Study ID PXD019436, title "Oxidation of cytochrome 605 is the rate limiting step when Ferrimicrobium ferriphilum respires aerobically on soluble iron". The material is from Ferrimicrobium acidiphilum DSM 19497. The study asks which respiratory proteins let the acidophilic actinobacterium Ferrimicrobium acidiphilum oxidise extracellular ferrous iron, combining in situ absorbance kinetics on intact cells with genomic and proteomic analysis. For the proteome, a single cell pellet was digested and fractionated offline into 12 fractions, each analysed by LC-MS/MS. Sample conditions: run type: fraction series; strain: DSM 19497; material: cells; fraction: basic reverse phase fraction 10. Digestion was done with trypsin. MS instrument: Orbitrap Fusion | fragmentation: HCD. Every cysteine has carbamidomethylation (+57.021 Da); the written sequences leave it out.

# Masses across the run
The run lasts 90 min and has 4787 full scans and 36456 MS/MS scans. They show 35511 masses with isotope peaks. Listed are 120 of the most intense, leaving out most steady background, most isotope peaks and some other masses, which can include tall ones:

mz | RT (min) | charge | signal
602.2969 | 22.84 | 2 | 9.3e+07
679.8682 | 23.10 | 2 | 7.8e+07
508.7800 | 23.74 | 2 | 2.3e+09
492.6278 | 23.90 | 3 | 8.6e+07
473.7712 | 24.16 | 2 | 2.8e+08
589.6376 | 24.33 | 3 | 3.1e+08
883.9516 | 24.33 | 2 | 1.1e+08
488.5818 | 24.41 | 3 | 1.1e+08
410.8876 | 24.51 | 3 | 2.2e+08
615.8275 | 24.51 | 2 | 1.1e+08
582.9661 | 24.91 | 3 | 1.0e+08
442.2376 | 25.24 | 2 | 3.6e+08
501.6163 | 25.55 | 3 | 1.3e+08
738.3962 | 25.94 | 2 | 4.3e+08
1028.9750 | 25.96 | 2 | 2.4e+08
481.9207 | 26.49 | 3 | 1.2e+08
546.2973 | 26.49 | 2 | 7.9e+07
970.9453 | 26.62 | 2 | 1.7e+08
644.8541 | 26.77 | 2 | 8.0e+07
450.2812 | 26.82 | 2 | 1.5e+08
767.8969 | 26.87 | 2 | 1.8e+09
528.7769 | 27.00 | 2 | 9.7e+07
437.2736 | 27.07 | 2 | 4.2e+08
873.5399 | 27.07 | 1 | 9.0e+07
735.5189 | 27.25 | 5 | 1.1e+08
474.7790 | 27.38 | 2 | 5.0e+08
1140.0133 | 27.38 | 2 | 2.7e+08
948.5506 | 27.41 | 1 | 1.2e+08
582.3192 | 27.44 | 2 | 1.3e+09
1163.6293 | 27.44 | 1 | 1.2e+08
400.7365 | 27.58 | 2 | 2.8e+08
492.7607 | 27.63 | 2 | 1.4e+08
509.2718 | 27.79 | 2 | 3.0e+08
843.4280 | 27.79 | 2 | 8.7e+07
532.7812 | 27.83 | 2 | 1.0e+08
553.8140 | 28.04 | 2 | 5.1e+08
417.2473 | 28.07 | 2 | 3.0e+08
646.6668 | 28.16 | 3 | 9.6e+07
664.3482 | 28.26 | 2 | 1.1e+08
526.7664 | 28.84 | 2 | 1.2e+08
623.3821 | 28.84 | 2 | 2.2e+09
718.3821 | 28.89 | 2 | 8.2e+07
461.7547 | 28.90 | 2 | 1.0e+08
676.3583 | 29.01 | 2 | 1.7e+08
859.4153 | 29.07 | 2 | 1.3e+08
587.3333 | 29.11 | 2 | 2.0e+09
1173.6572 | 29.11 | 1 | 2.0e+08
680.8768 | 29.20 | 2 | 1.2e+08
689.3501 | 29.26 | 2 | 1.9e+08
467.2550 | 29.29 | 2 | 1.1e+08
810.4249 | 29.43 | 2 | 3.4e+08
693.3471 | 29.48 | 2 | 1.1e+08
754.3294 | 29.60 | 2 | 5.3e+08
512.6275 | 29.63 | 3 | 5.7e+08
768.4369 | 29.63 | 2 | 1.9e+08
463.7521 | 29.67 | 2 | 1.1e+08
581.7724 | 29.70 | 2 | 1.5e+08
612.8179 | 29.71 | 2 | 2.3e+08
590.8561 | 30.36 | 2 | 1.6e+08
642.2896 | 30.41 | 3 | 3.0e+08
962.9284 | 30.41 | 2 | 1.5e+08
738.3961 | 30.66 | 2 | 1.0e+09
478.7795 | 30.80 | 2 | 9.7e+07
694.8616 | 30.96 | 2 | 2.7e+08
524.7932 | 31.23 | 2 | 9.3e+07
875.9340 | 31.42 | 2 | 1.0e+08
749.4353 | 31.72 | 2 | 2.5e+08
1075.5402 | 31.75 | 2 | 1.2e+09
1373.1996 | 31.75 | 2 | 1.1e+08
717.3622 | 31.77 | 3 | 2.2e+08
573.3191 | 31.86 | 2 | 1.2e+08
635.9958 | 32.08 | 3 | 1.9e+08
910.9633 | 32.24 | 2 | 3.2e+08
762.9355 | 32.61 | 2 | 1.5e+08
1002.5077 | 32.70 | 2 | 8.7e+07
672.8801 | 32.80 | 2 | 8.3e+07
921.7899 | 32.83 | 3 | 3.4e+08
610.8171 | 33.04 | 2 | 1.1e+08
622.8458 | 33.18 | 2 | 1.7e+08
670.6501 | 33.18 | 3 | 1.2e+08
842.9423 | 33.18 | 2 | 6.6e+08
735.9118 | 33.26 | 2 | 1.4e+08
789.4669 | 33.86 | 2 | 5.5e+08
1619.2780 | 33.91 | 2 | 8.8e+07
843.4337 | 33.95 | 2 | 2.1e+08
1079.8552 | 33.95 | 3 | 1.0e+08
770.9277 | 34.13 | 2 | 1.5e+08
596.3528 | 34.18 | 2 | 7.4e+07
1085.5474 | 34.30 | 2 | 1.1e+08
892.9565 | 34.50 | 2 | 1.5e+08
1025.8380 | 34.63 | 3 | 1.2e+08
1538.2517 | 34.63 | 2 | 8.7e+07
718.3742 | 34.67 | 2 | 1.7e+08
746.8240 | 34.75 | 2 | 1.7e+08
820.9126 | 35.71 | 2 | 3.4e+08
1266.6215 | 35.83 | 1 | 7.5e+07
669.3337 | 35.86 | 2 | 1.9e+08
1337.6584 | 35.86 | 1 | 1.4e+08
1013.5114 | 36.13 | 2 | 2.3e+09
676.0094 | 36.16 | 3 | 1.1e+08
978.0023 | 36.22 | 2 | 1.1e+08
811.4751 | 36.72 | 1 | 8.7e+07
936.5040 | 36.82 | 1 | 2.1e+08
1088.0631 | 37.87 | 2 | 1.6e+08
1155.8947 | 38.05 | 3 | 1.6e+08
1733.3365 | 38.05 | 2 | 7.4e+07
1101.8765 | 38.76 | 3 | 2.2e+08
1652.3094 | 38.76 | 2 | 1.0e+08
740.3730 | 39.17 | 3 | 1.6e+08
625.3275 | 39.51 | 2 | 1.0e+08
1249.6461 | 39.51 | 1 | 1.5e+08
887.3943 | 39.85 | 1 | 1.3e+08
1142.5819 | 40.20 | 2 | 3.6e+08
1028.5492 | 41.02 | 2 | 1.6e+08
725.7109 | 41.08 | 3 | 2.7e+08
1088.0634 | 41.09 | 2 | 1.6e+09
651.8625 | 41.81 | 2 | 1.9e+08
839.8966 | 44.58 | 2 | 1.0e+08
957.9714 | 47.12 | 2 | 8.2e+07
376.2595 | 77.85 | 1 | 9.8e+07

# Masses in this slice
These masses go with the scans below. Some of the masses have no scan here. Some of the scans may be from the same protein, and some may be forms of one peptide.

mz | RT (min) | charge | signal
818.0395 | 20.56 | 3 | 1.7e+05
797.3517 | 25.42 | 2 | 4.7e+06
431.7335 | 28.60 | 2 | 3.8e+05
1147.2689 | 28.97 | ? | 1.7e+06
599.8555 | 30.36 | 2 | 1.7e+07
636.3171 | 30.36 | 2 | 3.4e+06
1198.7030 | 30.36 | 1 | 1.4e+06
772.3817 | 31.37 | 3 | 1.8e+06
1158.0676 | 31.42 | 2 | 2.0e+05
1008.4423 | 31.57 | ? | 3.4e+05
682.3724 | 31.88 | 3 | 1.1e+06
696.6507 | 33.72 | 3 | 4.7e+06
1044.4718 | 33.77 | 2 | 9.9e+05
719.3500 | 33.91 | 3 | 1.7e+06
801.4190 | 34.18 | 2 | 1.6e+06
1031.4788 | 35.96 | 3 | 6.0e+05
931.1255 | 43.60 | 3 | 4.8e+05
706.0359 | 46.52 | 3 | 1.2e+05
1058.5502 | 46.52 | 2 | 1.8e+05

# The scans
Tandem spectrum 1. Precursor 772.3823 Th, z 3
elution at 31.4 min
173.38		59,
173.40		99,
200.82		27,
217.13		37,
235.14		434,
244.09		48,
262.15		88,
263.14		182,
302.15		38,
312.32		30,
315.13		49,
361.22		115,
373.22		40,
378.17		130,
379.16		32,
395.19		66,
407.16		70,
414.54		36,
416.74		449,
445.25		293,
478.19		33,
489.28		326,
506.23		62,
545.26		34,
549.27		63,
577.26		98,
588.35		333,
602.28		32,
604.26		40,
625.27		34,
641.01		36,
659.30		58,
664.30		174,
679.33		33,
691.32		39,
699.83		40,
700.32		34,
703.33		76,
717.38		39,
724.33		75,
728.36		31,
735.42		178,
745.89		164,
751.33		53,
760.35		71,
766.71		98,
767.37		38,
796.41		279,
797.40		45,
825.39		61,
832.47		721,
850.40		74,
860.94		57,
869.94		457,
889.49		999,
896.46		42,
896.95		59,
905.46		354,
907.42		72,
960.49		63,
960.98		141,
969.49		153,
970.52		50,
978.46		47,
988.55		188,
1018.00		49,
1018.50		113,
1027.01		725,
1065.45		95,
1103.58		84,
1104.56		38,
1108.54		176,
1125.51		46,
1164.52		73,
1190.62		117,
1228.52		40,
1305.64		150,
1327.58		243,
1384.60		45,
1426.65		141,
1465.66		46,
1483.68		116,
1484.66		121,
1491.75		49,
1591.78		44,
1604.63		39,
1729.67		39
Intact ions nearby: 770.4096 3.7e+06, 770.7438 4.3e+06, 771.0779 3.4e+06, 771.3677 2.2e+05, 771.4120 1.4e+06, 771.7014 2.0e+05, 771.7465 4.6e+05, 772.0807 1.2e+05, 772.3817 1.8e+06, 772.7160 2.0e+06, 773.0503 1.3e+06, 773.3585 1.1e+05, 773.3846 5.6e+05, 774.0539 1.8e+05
Putative IDs:
  VYDQAFTGKDSDVGPFVQVSR, probability 99%
Protein: DUF4331 domain-containing protein (FEAC_10440, A0A0D8FVY5)
Annotated peaks: [(262.15, "y2"), (361.22, "y3"), (489.28, "y4"), (588.35, "y5"), (735.42, "y6"), (832.47, "y7"), (416.74, "y7²⁺"), (889.49, "y8"), (445.25, "y8²⁺"), (988.55, "y9"), (1103.58, "y10"), (1190.62, "y11"), (1305.64, "y12"), (717.38, "y13²⁺"), (745.89, "y14²⁺"), (796.41, "y15²⁺"), (869.94, "y16²⁺"), (905.46, "y17²⁺"), (969.49, "y18²⁺"), (1027.01, "y19²⁺"), (1108.54, "y20²⁺"), (263.14, "b2"), (378.17, "b3"), (506.23, "b4"), (577.26, "b5"), (724.33, "b6"), (825.39, "b7"), (1327.58, "b12"), (664.30, "b12²⁺"), (1426.65, "b13"), (1483.68, "b14"), (860.94, "y16-H2O²⁺"), (896.46, "y17-H2O²⁺"), (896.95, "y17-NH3²⁺"), (960.49, "y18-H2O²⁺"), (960.98, "y18-NH3²⁺"), (1018.00, "y19-H2O²⁺"), (1465.66, "b14-H2O"), (1018.50, "b19-H2O²⁺"), (235.14, "a2"), (549.27, "a5"), (766.71, "precursor-NH3³⁺"), (244.09, "internal DQ"), (302.15, "internal GPF"), (315.13, "internal DQA"), (407.16, "internal YDQ")]

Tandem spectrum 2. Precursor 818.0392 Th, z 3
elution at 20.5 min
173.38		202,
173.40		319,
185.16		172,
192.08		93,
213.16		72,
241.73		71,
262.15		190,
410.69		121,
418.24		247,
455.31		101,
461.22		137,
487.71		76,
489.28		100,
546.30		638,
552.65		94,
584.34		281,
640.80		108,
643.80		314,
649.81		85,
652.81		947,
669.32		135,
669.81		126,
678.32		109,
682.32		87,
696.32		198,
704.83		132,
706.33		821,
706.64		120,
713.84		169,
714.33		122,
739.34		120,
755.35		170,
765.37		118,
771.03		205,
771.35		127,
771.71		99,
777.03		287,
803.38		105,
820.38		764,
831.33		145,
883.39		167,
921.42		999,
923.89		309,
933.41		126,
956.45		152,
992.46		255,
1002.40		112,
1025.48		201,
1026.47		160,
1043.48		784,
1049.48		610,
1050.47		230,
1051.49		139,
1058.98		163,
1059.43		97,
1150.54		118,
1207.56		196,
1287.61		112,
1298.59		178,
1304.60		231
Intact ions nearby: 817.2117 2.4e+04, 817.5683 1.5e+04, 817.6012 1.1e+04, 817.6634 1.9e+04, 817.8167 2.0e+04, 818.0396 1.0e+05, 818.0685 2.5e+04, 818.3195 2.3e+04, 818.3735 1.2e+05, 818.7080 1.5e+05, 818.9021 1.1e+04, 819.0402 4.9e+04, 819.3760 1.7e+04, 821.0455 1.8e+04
Putative IDs: no peptide assigned

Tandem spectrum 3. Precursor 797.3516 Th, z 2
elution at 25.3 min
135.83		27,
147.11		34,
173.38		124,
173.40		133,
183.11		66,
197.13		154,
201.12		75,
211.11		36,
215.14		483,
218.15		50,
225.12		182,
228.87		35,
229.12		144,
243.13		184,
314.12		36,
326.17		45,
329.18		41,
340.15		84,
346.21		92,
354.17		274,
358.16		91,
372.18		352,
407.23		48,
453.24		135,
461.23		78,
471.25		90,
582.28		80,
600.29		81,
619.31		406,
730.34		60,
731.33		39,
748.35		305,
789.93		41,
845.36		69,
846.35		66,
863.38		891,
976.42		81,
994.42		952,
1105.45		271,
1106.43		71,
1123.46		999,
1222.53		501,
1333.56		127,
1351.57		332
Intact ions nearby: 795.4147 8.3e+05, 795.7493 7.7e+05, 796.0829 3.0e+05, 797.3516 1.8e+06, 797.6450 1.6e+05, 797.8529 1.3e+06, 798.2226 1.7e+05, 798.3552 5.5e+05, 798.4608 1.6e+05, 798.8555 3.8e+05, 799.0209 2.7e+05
Putative IDs:
  EIEVEMDEGTDQAK, probability 99%
Protein: ATP-binding protein (FEAC_18530, A0A0D8FTV0)
Annotated peaks: [(147.11, "y1"), (218.15, "y2"), (346.21, "y3"), (461.23, "y4"), (619.31, "y6"), (748.35, "y7"), (863.38, "y8"), (994.42, "y9"), (1123.46, "y10"), (1222.53, "y11"), (1351.57, "y12"), (243.13, "b2"), (372.18, "b3"), (471.25, "b4"), (600.29, "b5"), (731.33, "b6"), (846.35, "b7"), (201.12, "y2-NH3"), (329.18, "y3-NH3"), (730.34, "y7-H2O"), (845.36, "y8-H2O"), (976.42, "y9-H2O"), (1105.45, "y10-H2O"), (1106.43, "y10-NH3"), (1333.56, "y12-H2O"), (225.12, "b2-H2O"), (354.17, "b3-H2O"), (453.24, "b4-H2O"), (582.28, "b5-H2O"), (215.14, "a2"), (211.11, "internal EV-H2O"), (229.12, "internal EV"), (340.15, "internal EVE-H2O"), (358.16, "internal EVE")]

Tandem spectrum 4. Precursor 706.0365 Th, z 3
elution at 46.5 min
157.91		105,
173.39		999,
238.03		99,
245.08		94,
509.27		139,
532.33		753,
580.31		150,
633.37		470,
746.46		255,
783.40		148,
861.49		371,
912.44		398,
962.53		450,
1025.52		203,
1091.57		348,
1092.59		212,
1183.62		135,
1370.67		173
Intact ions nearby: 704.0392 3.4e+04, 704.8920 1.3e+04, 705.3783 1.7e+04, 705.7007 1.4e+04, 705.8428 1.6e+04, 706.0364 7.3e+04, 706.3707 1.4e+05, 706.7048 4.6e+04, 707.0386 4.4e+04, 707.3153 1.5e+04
Putative IDs:
  QGVAGLAADQ[Deamidated]LETDLTPLFR, probability 70%
  Q[Deamidated]GVAGLAADQLETDLTPLFR, probability 15%
The site of the modification is ambiguous.
Protein: Large ribosomal subunit assembly factor BipA (typA, A0A0D8FY38)
Annotated peaks for the first candidate: [(532.33, "y4"), (633.37, "y5"), (746.46, "y6"), (861.49, "y7"), (962.53, "y8"), (1091.57, "y9"), (783.40, "b9"), (912.44, "b10"), (1025.52, "b11"), (509.27, "b6-NH3"), (580.31, "b7-NH3"), (245.08, "internal DQ[Deamidated]")]

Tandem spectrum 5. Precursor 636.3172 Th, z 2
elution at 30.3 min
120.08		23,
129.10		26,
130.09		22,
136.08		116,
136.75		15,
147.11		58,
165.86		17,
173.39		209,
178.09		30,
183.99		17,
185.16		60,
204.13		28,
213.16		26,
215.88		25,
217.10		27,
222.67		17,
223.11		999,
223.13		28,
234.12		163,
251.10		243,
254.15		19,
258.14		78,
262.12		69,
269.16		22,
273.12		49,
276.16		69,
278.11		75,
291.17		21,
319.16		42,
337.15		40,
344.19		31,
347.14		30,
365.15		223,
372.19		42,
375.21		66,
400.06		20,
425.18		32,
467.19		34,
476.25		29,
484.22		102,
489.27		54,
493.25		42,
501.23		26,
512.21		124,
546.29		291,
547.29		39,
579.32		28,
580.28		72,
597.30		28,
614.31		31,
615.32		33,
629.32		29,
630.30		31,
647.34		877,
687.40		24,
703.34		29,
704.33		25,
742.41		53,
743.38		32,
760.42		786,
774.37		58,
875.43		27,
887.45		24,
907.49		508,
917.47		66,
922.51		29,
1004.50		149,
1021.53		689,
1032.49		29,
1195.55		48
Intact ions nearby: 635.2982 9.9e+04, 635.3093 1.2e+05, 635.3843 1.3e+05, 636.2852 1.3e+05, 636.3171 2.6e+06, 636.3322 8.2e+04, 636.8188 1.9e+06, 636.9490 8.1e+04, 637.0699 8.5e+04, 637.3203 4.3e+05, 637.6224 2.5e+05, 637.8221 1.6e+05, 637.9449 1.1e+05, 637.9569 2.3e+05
Putative IDs:
  SYNFLTGNVEK, probability 99%
Protein: NADH-quinone oxidoreductase subunit B (nqo6, A0A0D8FYQ3)
Annotated peaks: [(147.11, "y1"), (276.16, "y2"), (489.27, "y4"), (546.29, "y5"), (647.34, "y6"), (760.42, "y7"), (907.49, "y8"), (1021.53, "y9"), (251.10, "b2"), (365.15, "b3"), (512.21, "b4"), (129.10, "y1-H2O"), (130.09, "y1-NH3"), (258.14, "y2-H2O"), (629.32, "y6-H2O"), (742.41, "y7-H2O"), (1004.50, "y9-NH3"), (347.14, "b3-H2O"), (223.11, "a2"), (337.15, "a3"), (234.12, "internal NF-CO"), (262.12, "internal NF"), (273.12, "internal TGN"), (278.11, "internal YN"), (372.19, "internal TGNV"), (425.18, "internal YNF"), (476.25, "internal NFLT"), (120.08, "imm F"), (136.08, "imm Y")]

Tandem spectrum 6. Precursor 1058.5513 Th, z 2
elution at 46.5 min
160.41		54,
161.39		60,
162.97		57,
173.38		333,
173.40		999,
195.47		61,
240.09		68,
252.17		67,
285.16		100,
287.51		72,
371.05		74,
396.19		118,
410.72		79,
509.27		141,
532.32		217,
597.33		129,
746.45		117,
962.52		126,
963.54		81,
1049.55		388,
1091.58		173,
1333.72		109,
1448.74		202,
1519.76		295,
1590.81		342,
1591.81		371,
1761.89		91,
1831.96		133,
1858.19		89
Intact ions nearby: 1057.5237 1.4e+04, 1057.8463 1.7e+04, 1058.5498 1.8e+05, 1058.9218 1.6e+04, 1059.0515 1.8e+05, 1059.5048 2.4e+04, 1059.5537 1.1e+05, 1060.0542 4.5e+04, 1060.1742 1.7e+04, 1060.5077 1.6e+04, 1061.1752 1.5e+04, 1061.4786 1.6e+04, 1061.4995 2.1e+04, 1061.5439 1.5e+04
Putative IDs:
  QGVAGLAADQ[Deamidated]LETDLTPLFR, probability 85%
Protein: Large ribosomal subunit assembly factor BipA (typA, A0A0D8FY38)
Annotated peaks: [(532.32, "y4"), (746.45, "y6"), (962.52, "y8"), (1091.58, "y9"), (1333.72, "y11"), (1448.74, "y12"), (1519.76, "y13"), (1590.81, "y14"), (1831.96, "y17"), (285.16, "b3"), (597.33, "b7"), (396.19, "b5-NH3"), (509.27, "b6-NH3"), (1049.55, "precursor-H2O²⁺"), (1591.81, "y14 iso1")]

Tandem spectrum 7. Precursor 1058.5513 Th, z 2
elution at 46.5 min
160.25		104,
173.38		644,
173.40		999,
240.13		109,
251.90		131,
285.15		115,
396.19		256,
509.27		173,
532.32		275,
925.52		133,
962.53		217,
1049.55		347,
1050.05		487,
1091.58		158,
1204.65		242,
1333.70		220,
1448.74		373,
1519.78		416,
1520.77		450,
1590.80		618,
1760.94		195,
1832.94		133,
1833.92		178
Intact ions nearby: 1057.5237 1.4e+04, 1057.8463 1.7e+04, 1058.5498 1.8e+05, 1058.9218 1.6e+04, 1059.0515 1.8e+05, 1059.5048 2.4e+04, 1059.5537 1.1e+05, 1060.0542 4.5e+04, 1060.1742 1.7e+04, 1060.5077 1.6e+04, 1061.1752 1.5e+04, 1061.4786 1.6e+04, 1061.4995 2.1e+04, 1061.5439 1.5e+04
The same precursor as scan 6 and at about the same time. Recurring here: scan 6's b3, y4, y8, y9, y11, y12, y13 and y14.
Putative IDs:
  QGVAGLAADQ[Deamidated]LETDLTPLFR, probability 99%
Protein: Large ribosomal subunit assembly factor BipA (typA, A0A0D8FY38)
Annotated peaks: [(532.32, "y4"), (962.53, "y8"), (1091.58, "y9"), (1204.65, "y10"), (1333.70, "y11"), (1448.74, "y12"), (1519.78, "y13"), (1590.80, "y14"), (1760.94, "y16"), (285.15, "b3"), (396.19, "b5-NH3"), (509.27, "b6-NH3"), (1049.55, "precursor-H2O²⁺"), (1050.05, "precursor-NH3²⁺"), (1520.77, "y13 iso1")]

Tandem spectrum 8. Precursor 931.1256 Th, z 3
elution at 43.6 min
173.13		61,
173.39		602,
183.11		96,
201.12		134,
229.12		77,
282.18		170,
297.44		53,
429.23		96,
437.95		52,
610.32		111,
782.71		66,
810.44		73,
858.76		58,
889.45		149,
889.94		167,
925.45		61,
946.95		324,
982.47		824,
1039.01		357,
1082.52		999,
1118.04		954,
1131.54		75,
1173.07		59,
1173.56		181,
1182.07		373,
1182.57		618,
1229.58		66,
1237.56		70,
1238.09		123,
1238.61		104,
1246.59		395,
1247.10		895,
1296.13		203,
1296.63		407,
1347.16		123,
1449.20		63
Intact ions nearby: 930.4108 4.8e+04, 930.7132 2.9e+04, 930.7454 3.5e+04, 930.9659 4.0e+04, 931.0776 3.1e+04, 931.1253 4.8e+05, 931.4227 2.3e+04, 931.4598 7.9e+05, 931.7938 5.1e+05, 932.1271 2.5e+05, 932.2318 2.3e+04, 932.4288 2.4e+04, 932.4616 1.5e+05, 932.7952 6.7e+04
Putative IDs:
  VTVEQASIADEVCSVLMGDDVELRR, probability 90%
Protein: DNA topoisomerase (ATP-hydrolyzing) (gyrBR, A0A0D8FW09)
Annotated peaks: [(946.95, "y16²⁺"), (982.47, "y17²⁺"), (1039.01, "y18²⁺"), (1082.52, "y19²⁺"), (1118.04, "y20²⁺"), (1182.07, "y21²⁺"), (1246.59, "y22²⁺"), (1296.13, "y23²⁺"), (201.12, "b2"), (429.23, "b4"), (1173.07, "y21-H2O²⁺"), (1173.56, "y21-NH3²⁺"), (1238.09, "y22-NH3²⁺"), (183.11, "b2-H2O"), (282.18, "b3-H2O"), (610.32, "b6-H2O"), (810.44, "b8-H2O"), (173.13, "a2"), (925.45, "precursor-NH3³⁺"), (229.12, "internal VE"), (1182.57, "y21²⁺ iso1"), (1247.10, "y22²⁺ iso1"), (1296.63, "y23²⁺ iso1")]

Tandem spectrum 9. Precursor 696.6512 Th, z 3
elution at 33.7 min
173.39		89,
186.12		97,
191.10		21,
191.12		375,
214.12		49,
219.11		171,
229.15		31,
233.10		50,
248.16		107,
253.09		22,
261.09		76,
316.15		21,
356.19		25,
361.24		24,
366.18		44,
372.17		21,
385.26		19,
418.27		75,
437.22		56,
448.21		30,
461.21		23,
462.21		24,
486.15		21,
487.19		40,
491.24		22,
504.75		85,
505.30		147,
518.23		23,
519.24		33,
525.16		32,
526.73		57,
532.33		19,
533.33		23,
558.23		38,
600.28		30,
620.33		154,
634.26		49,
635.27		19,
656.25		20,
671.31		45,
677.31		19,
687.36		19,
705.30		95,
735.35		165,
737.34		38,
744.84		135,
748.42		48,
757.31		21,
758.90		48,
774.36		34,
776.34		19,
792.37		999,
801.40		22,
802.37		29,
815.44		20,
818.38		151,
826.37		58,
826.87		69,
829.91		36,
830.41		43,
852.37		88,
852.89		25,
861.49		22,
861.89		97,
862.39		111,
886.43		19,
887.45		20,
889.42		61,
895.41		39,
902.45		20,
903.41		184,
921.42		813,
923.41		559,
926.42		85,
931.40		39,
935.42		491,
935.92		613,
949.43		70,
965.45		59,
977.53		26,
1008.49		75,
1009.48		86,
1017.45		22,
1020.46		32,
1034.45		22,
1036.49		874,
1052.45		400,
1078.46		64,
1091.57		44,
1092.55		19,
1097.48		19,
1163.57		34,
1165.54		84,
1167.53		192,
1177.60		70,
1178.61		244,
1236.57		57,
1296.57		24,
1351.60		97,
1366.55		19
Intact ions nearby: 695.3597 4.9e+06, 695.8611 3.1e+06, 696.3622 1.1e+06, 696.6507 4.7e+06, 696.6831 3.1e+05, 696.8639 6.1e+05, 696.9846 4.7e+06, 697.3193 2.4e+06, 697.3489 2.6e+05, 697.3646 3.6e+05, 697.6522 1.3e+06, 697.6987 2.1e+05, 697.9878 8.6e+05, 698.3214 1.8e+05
Putative IDs:
  AFFAYHDALMEGDDSGLTK, probability 99%
Protein: Carboxymuconolactone decarboxylase family protein (FEAC_24510, A0A0D8FRD0)
Annotated peaks: [(248.16, "y2"), (361.24, "y3"), (418.27, "y4"), (505.30, "y5"), (620.33, "y6"), (735.35, "y7"), (792.37, "y8"), (921.42, "y9"), (461.21, "y9²⁺"), (1052.45, "y10"), (526.73, "y10²⁺"), (1165.54, "y11"), (1236.57, "y12"), (1351.60, "y13"), (744.84, "y14²⁺"), (826.37, "y15²⁺"), (861.89, "y16²⁺"), (935.42, "y17²⁺"), (219.11, "b2"), (366.18, "b3"), (437.22, "b4"), (600.28, "b5"), (737.34, "b6"), (852.37, "b7"), (923.41, "b8"), (462.21, "b8²⁺"), (1036.49, "b9"), (1167.53, "b10"), (1296.57, "b11"), (677.31, "b12²⁺"), (774.36, "y8-H2O"), (903.41, "y9-H2O"), (1034.45, "y10-H2O"), (852.89, "y16-H2O²⁺"), (926.42, "y17-H2O²⁺"), (191.12, "a2"), (895.41, "a8"), (1008.49, "a9"), (233.10, "internal ME-CO"), (253.09, "internal HD"), (261.09, "internal ME"), (372.17, "internal AYH"), (487.19, "internal AYHD"), (826.87, "y15²⁺ iso1"), (862.39, "y16²⁺ iso1"), (935.92, "y17²⁺ iso1")]

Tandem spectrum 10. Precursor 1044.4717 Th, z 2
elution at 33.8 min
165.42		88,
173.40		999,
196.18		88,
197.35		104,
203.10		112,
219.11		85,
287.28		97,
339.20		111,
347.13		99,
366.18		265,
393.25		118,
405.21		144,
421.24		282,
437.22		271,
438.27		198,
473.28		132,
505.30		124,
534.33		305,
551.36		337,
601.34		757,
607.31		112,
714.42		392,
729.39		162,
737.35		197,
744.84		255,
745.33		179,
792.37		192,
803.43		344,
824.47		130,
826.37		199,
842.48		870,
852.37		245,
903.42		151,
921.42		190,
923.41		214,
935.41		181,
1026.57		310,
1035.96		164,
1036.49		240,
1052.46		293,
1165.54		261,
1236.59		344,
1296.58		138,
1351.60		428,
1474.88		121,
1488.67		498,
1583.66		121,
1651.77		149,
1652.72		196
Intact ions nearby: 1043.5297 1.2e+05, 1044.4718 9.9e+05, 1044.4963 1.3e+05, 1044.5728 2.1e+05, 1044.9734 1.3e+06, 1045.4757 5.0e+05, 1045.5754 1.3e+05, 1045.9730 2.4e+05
Same neutral mass as scan 9, at another charge and at about the same time. Shared peaks include scan 9's y9, y10, y11, y12, y13, y14²⁺, y15²⁺ and y17²⁺.
Putative IDs:
  AFFAYHDALMEGDDSGLTK, probability 99%
Protein: Carboxymuconolactone decarboxylase family protein (FEAC_24510, A0A0D8FRD0)
Annotated peaks: [(505.30, "y5"), (792.37, "y8"), (921.42, "y9"), (1052.46, "y10"), (1165.54, "y11"), (1236.59, "y12"), (1351.60, "y13"), (1488.67, "y14"), (744.84, "y14²⁺"), (826.37, "y15²⁺"), (935.41, "y17²⁺"), (219.11, "b2"), (366.18, "b3"), (437.22, "b4"), (737.35, "b6"), (852.37, "b7"), (923.41, "b8"), (1036.49, "b9"), (1296.58, "b11"), (1583.66, "b14"), (903.42, "y9-H2O"), (1035.96, "precursor-NH3²⁺")]

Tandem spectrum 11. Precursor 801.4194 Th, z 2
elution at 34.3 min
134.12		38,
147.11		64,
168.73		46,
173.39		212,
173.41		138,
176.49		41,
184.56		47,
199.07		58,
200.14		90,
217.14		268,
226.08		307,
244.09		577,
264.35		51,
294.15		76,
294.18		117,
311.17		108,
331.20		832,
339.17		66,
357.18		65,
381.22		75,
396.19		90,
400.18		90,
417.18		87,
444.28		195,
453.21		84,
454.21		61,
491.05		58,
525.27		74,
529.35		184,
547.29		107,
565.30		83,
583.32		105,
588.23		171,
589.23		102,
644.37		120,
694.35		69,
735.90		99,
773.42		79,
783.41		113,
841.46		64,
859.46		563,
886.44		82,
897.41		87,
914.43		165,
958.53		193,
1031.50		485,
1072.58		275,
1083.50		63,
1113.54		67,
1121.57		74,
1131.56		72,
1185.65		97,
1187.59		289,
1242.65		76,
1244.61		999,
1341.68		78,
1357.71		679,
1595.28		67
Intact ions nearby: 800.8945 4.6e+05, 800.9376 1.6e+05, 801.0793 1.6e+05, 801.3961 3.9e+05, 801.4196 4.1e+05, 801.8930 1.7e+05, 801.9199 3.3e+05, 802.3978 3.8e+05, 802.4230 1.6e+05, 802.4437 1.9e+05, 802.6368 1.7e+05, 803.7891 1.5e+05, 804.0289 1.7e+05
Putative IDs:
  MIN[Deamidated]GLNVSQDGALLR, probability 98%
Protein: Putative polyketide biosynthesis enoyl-CoA hydratase PksH (pksH, A0A0D8FW65)
Annotated peaks: [(529.35, "y5"), (644.37, "y6"), (859.46, "y8"), (958.53, "y9"), (1072.58, "y10"), (1185.65, "y11"), (1357.71, "y13"), (735.90, "y14²⁺"), (417.18, "b4"), (841.46, "y8-H2O"), (217.14, "a2"), (244.09, "internal DGA"), (357.18, "internal DGAL"), (400.18, "internal N[Deamidated]GLN")]

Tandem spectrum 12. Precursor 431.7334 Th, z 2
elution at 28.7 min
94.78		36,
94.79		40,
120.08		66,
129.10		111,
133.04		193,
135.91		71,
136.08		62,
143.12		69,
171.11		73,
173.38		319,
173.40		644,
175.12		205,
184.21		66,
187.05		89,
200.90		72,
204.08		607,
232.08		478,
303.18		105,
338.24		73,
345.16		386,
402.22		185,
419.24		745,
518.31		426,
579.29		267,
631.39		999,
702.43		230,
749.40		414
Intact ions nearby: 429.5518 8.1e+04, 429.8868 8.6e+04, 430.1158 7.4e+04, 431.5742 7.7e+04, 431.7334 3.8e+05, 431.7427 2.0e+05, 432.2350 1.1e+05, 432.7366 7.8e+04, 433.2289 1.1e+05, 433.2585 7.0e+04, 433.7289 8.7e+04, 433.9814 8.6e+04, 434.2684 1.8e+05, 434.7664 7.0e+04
Putative IDs:
  CALVPFR, probability 99%
Protein: Arsenical pump-driving ATPase (arsA2, A0A0D8FV08)
Annotated peaks: [(175.12, "y1"), (419.24, "y3"), (518.31, "y4"), (631.39, "y5"), (702.43, "y6"), (232.08, "b2"), (345.16, "b3"), (402.22, "y3-NH3"), (133.04, "a1"), (204.08, "a2"), (120.08, "imm F")]

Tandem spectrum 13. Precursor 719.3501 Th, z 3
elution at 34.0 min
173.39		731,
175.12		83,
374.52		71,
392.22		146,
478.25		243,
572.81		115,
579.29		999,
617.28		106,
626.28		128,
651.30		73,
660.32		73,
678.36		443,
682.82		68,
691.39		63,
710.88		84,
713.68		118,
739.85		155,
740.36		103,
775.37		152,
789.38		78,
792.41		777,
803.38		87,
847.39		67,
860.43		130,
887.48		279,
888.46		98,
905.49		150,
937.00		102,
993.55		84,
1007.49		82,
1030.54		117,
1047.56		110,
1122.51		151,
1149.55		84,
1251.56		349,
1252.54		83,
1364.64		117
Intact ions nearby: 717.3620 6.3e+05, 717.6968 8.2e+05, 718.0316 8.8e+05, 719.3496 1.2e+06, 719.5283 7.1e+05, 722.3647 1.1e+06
Putative IDs:
  LKGLGEM[Oxidation]DFDELNVTTMAR, probability 99%
Protein: DNA topoisomerase (ATP-hydrolyzing) (gyrBR, A0A0D8FW09)
Annotated peaks: [(175.12, "y1"), (478.25, "y4"), (579.29, "y5"), (678.36, "y6"), (792.41, "y7"), (905.49, "y8"), (1149.55, "y10"), (860.43, "b8"), (1007.49, "b9"), (1122.51, "b10"), (1251.56, "b11"), (626.28, "b11²⁺"), (1364.64, "b12"), (682.82, "b12²⁺"), (739.85, "b13²⁺"), (789.38, "b14²⁺"), (775.37, "y7-NH3"), (887.48, "y8-H2O"), (888.46, "y8-NH3"), (617.28, "b11-H2O²⁺"), (713.68, "precursor-NH3³⁺")]

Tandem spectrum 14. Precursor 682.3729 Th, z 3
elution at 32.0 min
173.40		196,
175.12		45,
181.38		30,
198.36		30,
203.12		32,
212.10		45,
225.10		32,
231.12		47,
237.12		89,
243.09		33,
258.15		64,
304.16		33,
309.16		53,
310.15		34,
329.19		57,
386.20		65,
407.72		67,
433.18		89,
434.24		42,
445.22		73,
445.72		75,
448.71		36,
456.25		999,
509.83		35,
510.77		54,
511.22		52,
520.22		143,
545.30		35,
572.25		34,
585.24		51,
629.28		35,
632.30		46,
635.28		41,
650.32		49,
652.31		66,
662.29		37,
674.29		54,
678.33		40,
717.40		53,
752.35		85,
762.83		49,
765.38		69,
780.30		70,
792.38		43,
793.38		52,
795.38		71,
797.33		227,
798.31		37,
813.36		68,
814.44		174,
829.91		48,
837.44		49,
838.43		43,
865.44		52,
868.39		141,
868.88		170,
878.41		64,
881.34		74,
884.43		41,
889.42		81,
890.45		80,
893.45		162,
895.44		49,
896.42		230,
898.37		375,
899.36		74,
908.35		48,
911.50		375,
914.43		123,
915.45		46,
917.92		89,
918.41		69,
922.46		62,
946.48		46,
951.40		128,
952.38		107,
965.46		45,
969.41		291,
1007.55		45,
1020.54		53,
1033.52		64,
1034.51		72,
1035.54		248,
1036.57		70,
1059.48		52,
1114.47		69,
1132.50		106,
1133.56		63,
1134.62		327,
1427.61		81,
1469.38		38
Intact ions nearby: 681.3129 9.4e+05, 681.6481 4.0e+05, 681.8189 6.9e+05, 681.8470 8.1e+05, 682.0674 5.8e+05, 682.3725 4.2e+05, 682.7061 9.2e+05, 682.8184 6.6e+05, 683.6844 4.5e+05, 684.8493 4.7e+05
Putative IDs:
  GLLEHDSIIGVPPGSTVPTR, probability 90%
Protein: tRNA (adenine(58)-N(1))-methyltransferase TrmI (trmI, A0A0D8FX65)
Annotated peaks: [(175.12, "y1"), (717.40, "y7"), (814.44, "y8"), (407.72, "y8²⁺"), (911.50, "y9"), (456.25, "y9²⁺"), (752.35, "b7"), (865.44, "b8"), (1035.54, "b10"), (1134.62, "b11"), (837.44, "a8"), (1007.55, "a10")]

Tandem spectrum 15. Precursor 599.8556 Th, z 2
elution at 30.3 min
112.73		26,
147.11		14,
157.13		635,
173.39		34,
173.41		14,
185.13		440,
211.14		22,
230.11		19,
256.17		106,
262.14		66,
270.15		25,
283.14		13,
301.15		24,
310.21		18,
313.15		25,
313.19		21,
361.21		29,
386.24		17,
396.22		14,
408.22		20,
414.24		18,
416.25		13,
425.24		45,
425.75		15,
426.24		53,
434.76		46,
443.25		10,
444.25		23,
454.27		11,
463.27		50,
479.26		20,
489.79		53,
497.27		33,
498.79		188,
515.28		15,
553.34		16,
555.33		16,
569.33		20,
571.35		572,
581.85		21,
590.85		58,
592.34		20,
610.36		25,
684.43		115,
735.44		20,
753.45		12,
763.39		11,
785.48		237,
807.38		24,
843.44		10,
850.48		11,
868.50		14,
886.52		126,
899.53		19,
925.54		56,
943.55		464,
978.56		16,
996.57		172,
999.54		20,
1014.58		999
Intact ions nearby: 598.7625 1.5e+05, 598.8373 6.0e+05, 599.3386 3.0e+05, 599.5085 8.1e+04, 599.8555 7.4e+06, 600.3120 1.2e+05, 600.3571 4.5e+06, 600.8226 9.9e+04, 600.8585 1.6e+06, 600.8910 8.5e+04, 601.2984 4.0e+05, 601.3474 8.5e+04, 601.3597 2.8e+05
Putative IDs:
  AIAGTTIPLVDK, probability 99%
Protein: DUF4331 domain-containing protein (FEAC_10440, A0A0D8FVY5)
Annotated peaks: [(147.11, "y1"), (262.14, "y2"), (361.21, "y3"), (571.35, "y5"), (684.43, "y6"), (785.48, "y7"), (886.52, "y8"), (943.55, "y9"), (1014.58, "y10"), (185.13, "b2"), (256.17, "b3"), (313.19, "b4"), (414.24, "b5"), (515.28, "b6"), (553.34, "y5-H2O"), (434.76, "y8-H2O²⁺"), (925.54, "y9-H2O"), (463.27, "y9-H2O²⁺"), (996.57, "y10-H2O"), (498.79, "y10-H2O²⁺"), (555.33, "y11-H2O²⁺"), (396.22, "b5-H2O"), (497.27, "b6-H2O"), (610.36, "b7-H2O"), (157.13, "a2"), (386.24, "a5"), (590.85, "precursor-H2O²⁺"), (211.14, "internal IP"), (230.11, "internal AGT"), (310.21, "internal PLV"), (425.24, "internal PLVD")]

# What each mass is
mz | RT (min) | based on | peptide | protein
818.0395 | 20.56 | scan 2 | unknown | -
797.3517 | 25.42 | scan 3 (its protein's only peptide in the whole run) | EIEVEMDEGTDQAK | ATP-binding protein (A0A0D8FTV0) (rests on one peptide)
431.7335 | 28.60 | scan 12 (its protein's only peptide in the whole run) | CALVPFR | arsA2 (rests on one peptide)
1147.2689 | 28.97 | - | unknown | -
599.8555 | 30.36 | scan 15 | AIAGTTIPLVDK | DUF4331 domain-containing protein (A0A0D8FVY5)
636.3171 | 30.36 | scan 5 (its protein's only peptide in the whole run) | SYNFLTGNVEK | nqo6 (rests on one peptide)
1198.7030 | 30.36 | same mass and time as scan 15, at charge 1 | AIAGTTIPLVDK | DUF4331 domain-containing protein (A0A0D8FVY5)
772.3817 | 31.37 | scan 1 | VYDQAFTGKDSDVGPFVQVSR | DUF4331 domain-containing protein (A0A0D8FVY5)
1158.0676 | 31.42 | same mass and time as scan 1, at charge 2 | VYDQAFTGKDSDVGPFVQVSR | DUF4331 domain-containing protein (A0A0D8FVY5)
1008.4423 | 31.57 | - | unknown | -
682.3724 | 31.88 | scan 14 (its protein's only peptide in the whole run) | GLLEHDSIIGVPPGSTVPTR | trmI (rests on one peptide)
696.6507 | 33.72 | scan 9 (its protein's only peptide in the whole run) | AFFAYHDALMEGDDSGLTK | Carboxymuconolactone decarboxylase family protein (A0A0D8FRD0) (rests on one peptide)
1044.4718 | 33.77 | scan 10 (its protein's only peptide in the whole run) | AFFAYHDALMEGDDSGLTK | Carboxymuconolactone decarboxylase family protein (A0A0D8FRD0) (rests on one peptide)
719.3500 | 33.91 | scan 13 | LKGLGEM[Oxidation]DFDELNVTTMAR | gyrBR
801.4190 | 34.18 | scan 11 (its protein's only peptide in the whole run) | MIN[Deamidated]GLNVSQDGALLR | pksH (rests on one peptide)
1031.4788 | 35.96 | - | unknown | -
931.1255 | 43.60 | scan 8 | VTVEQASIADEVCSVLMGDDVELRR | gyrBR
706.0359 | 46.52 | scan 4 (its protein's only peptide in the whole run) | QGVAGLAADQ[Deamidated]LETDLTPLFR (site uncertain) | typA (rests on one peptide)
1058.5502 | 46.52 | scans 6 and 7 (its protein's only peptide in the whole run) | QGVAGLAADQ[Deamidated]LETDLTPLFR | typA (rests on one peptide)

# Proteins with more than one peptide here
- Scans 1 and 15: 2 peptides of DUF4331 domain-containing protein (FEAC_10440, A0A0D8FVY5). These scans cover residues 249-269 and 403-414 of its 474 residues.
- Scans 8 and 13: 2 peptides of DNA topoisomerase (ATP-hydrolyzing) (gyrBR, A0A0D8FW09). These scans cover residues 577-595 and 603-627 of its 642 residues.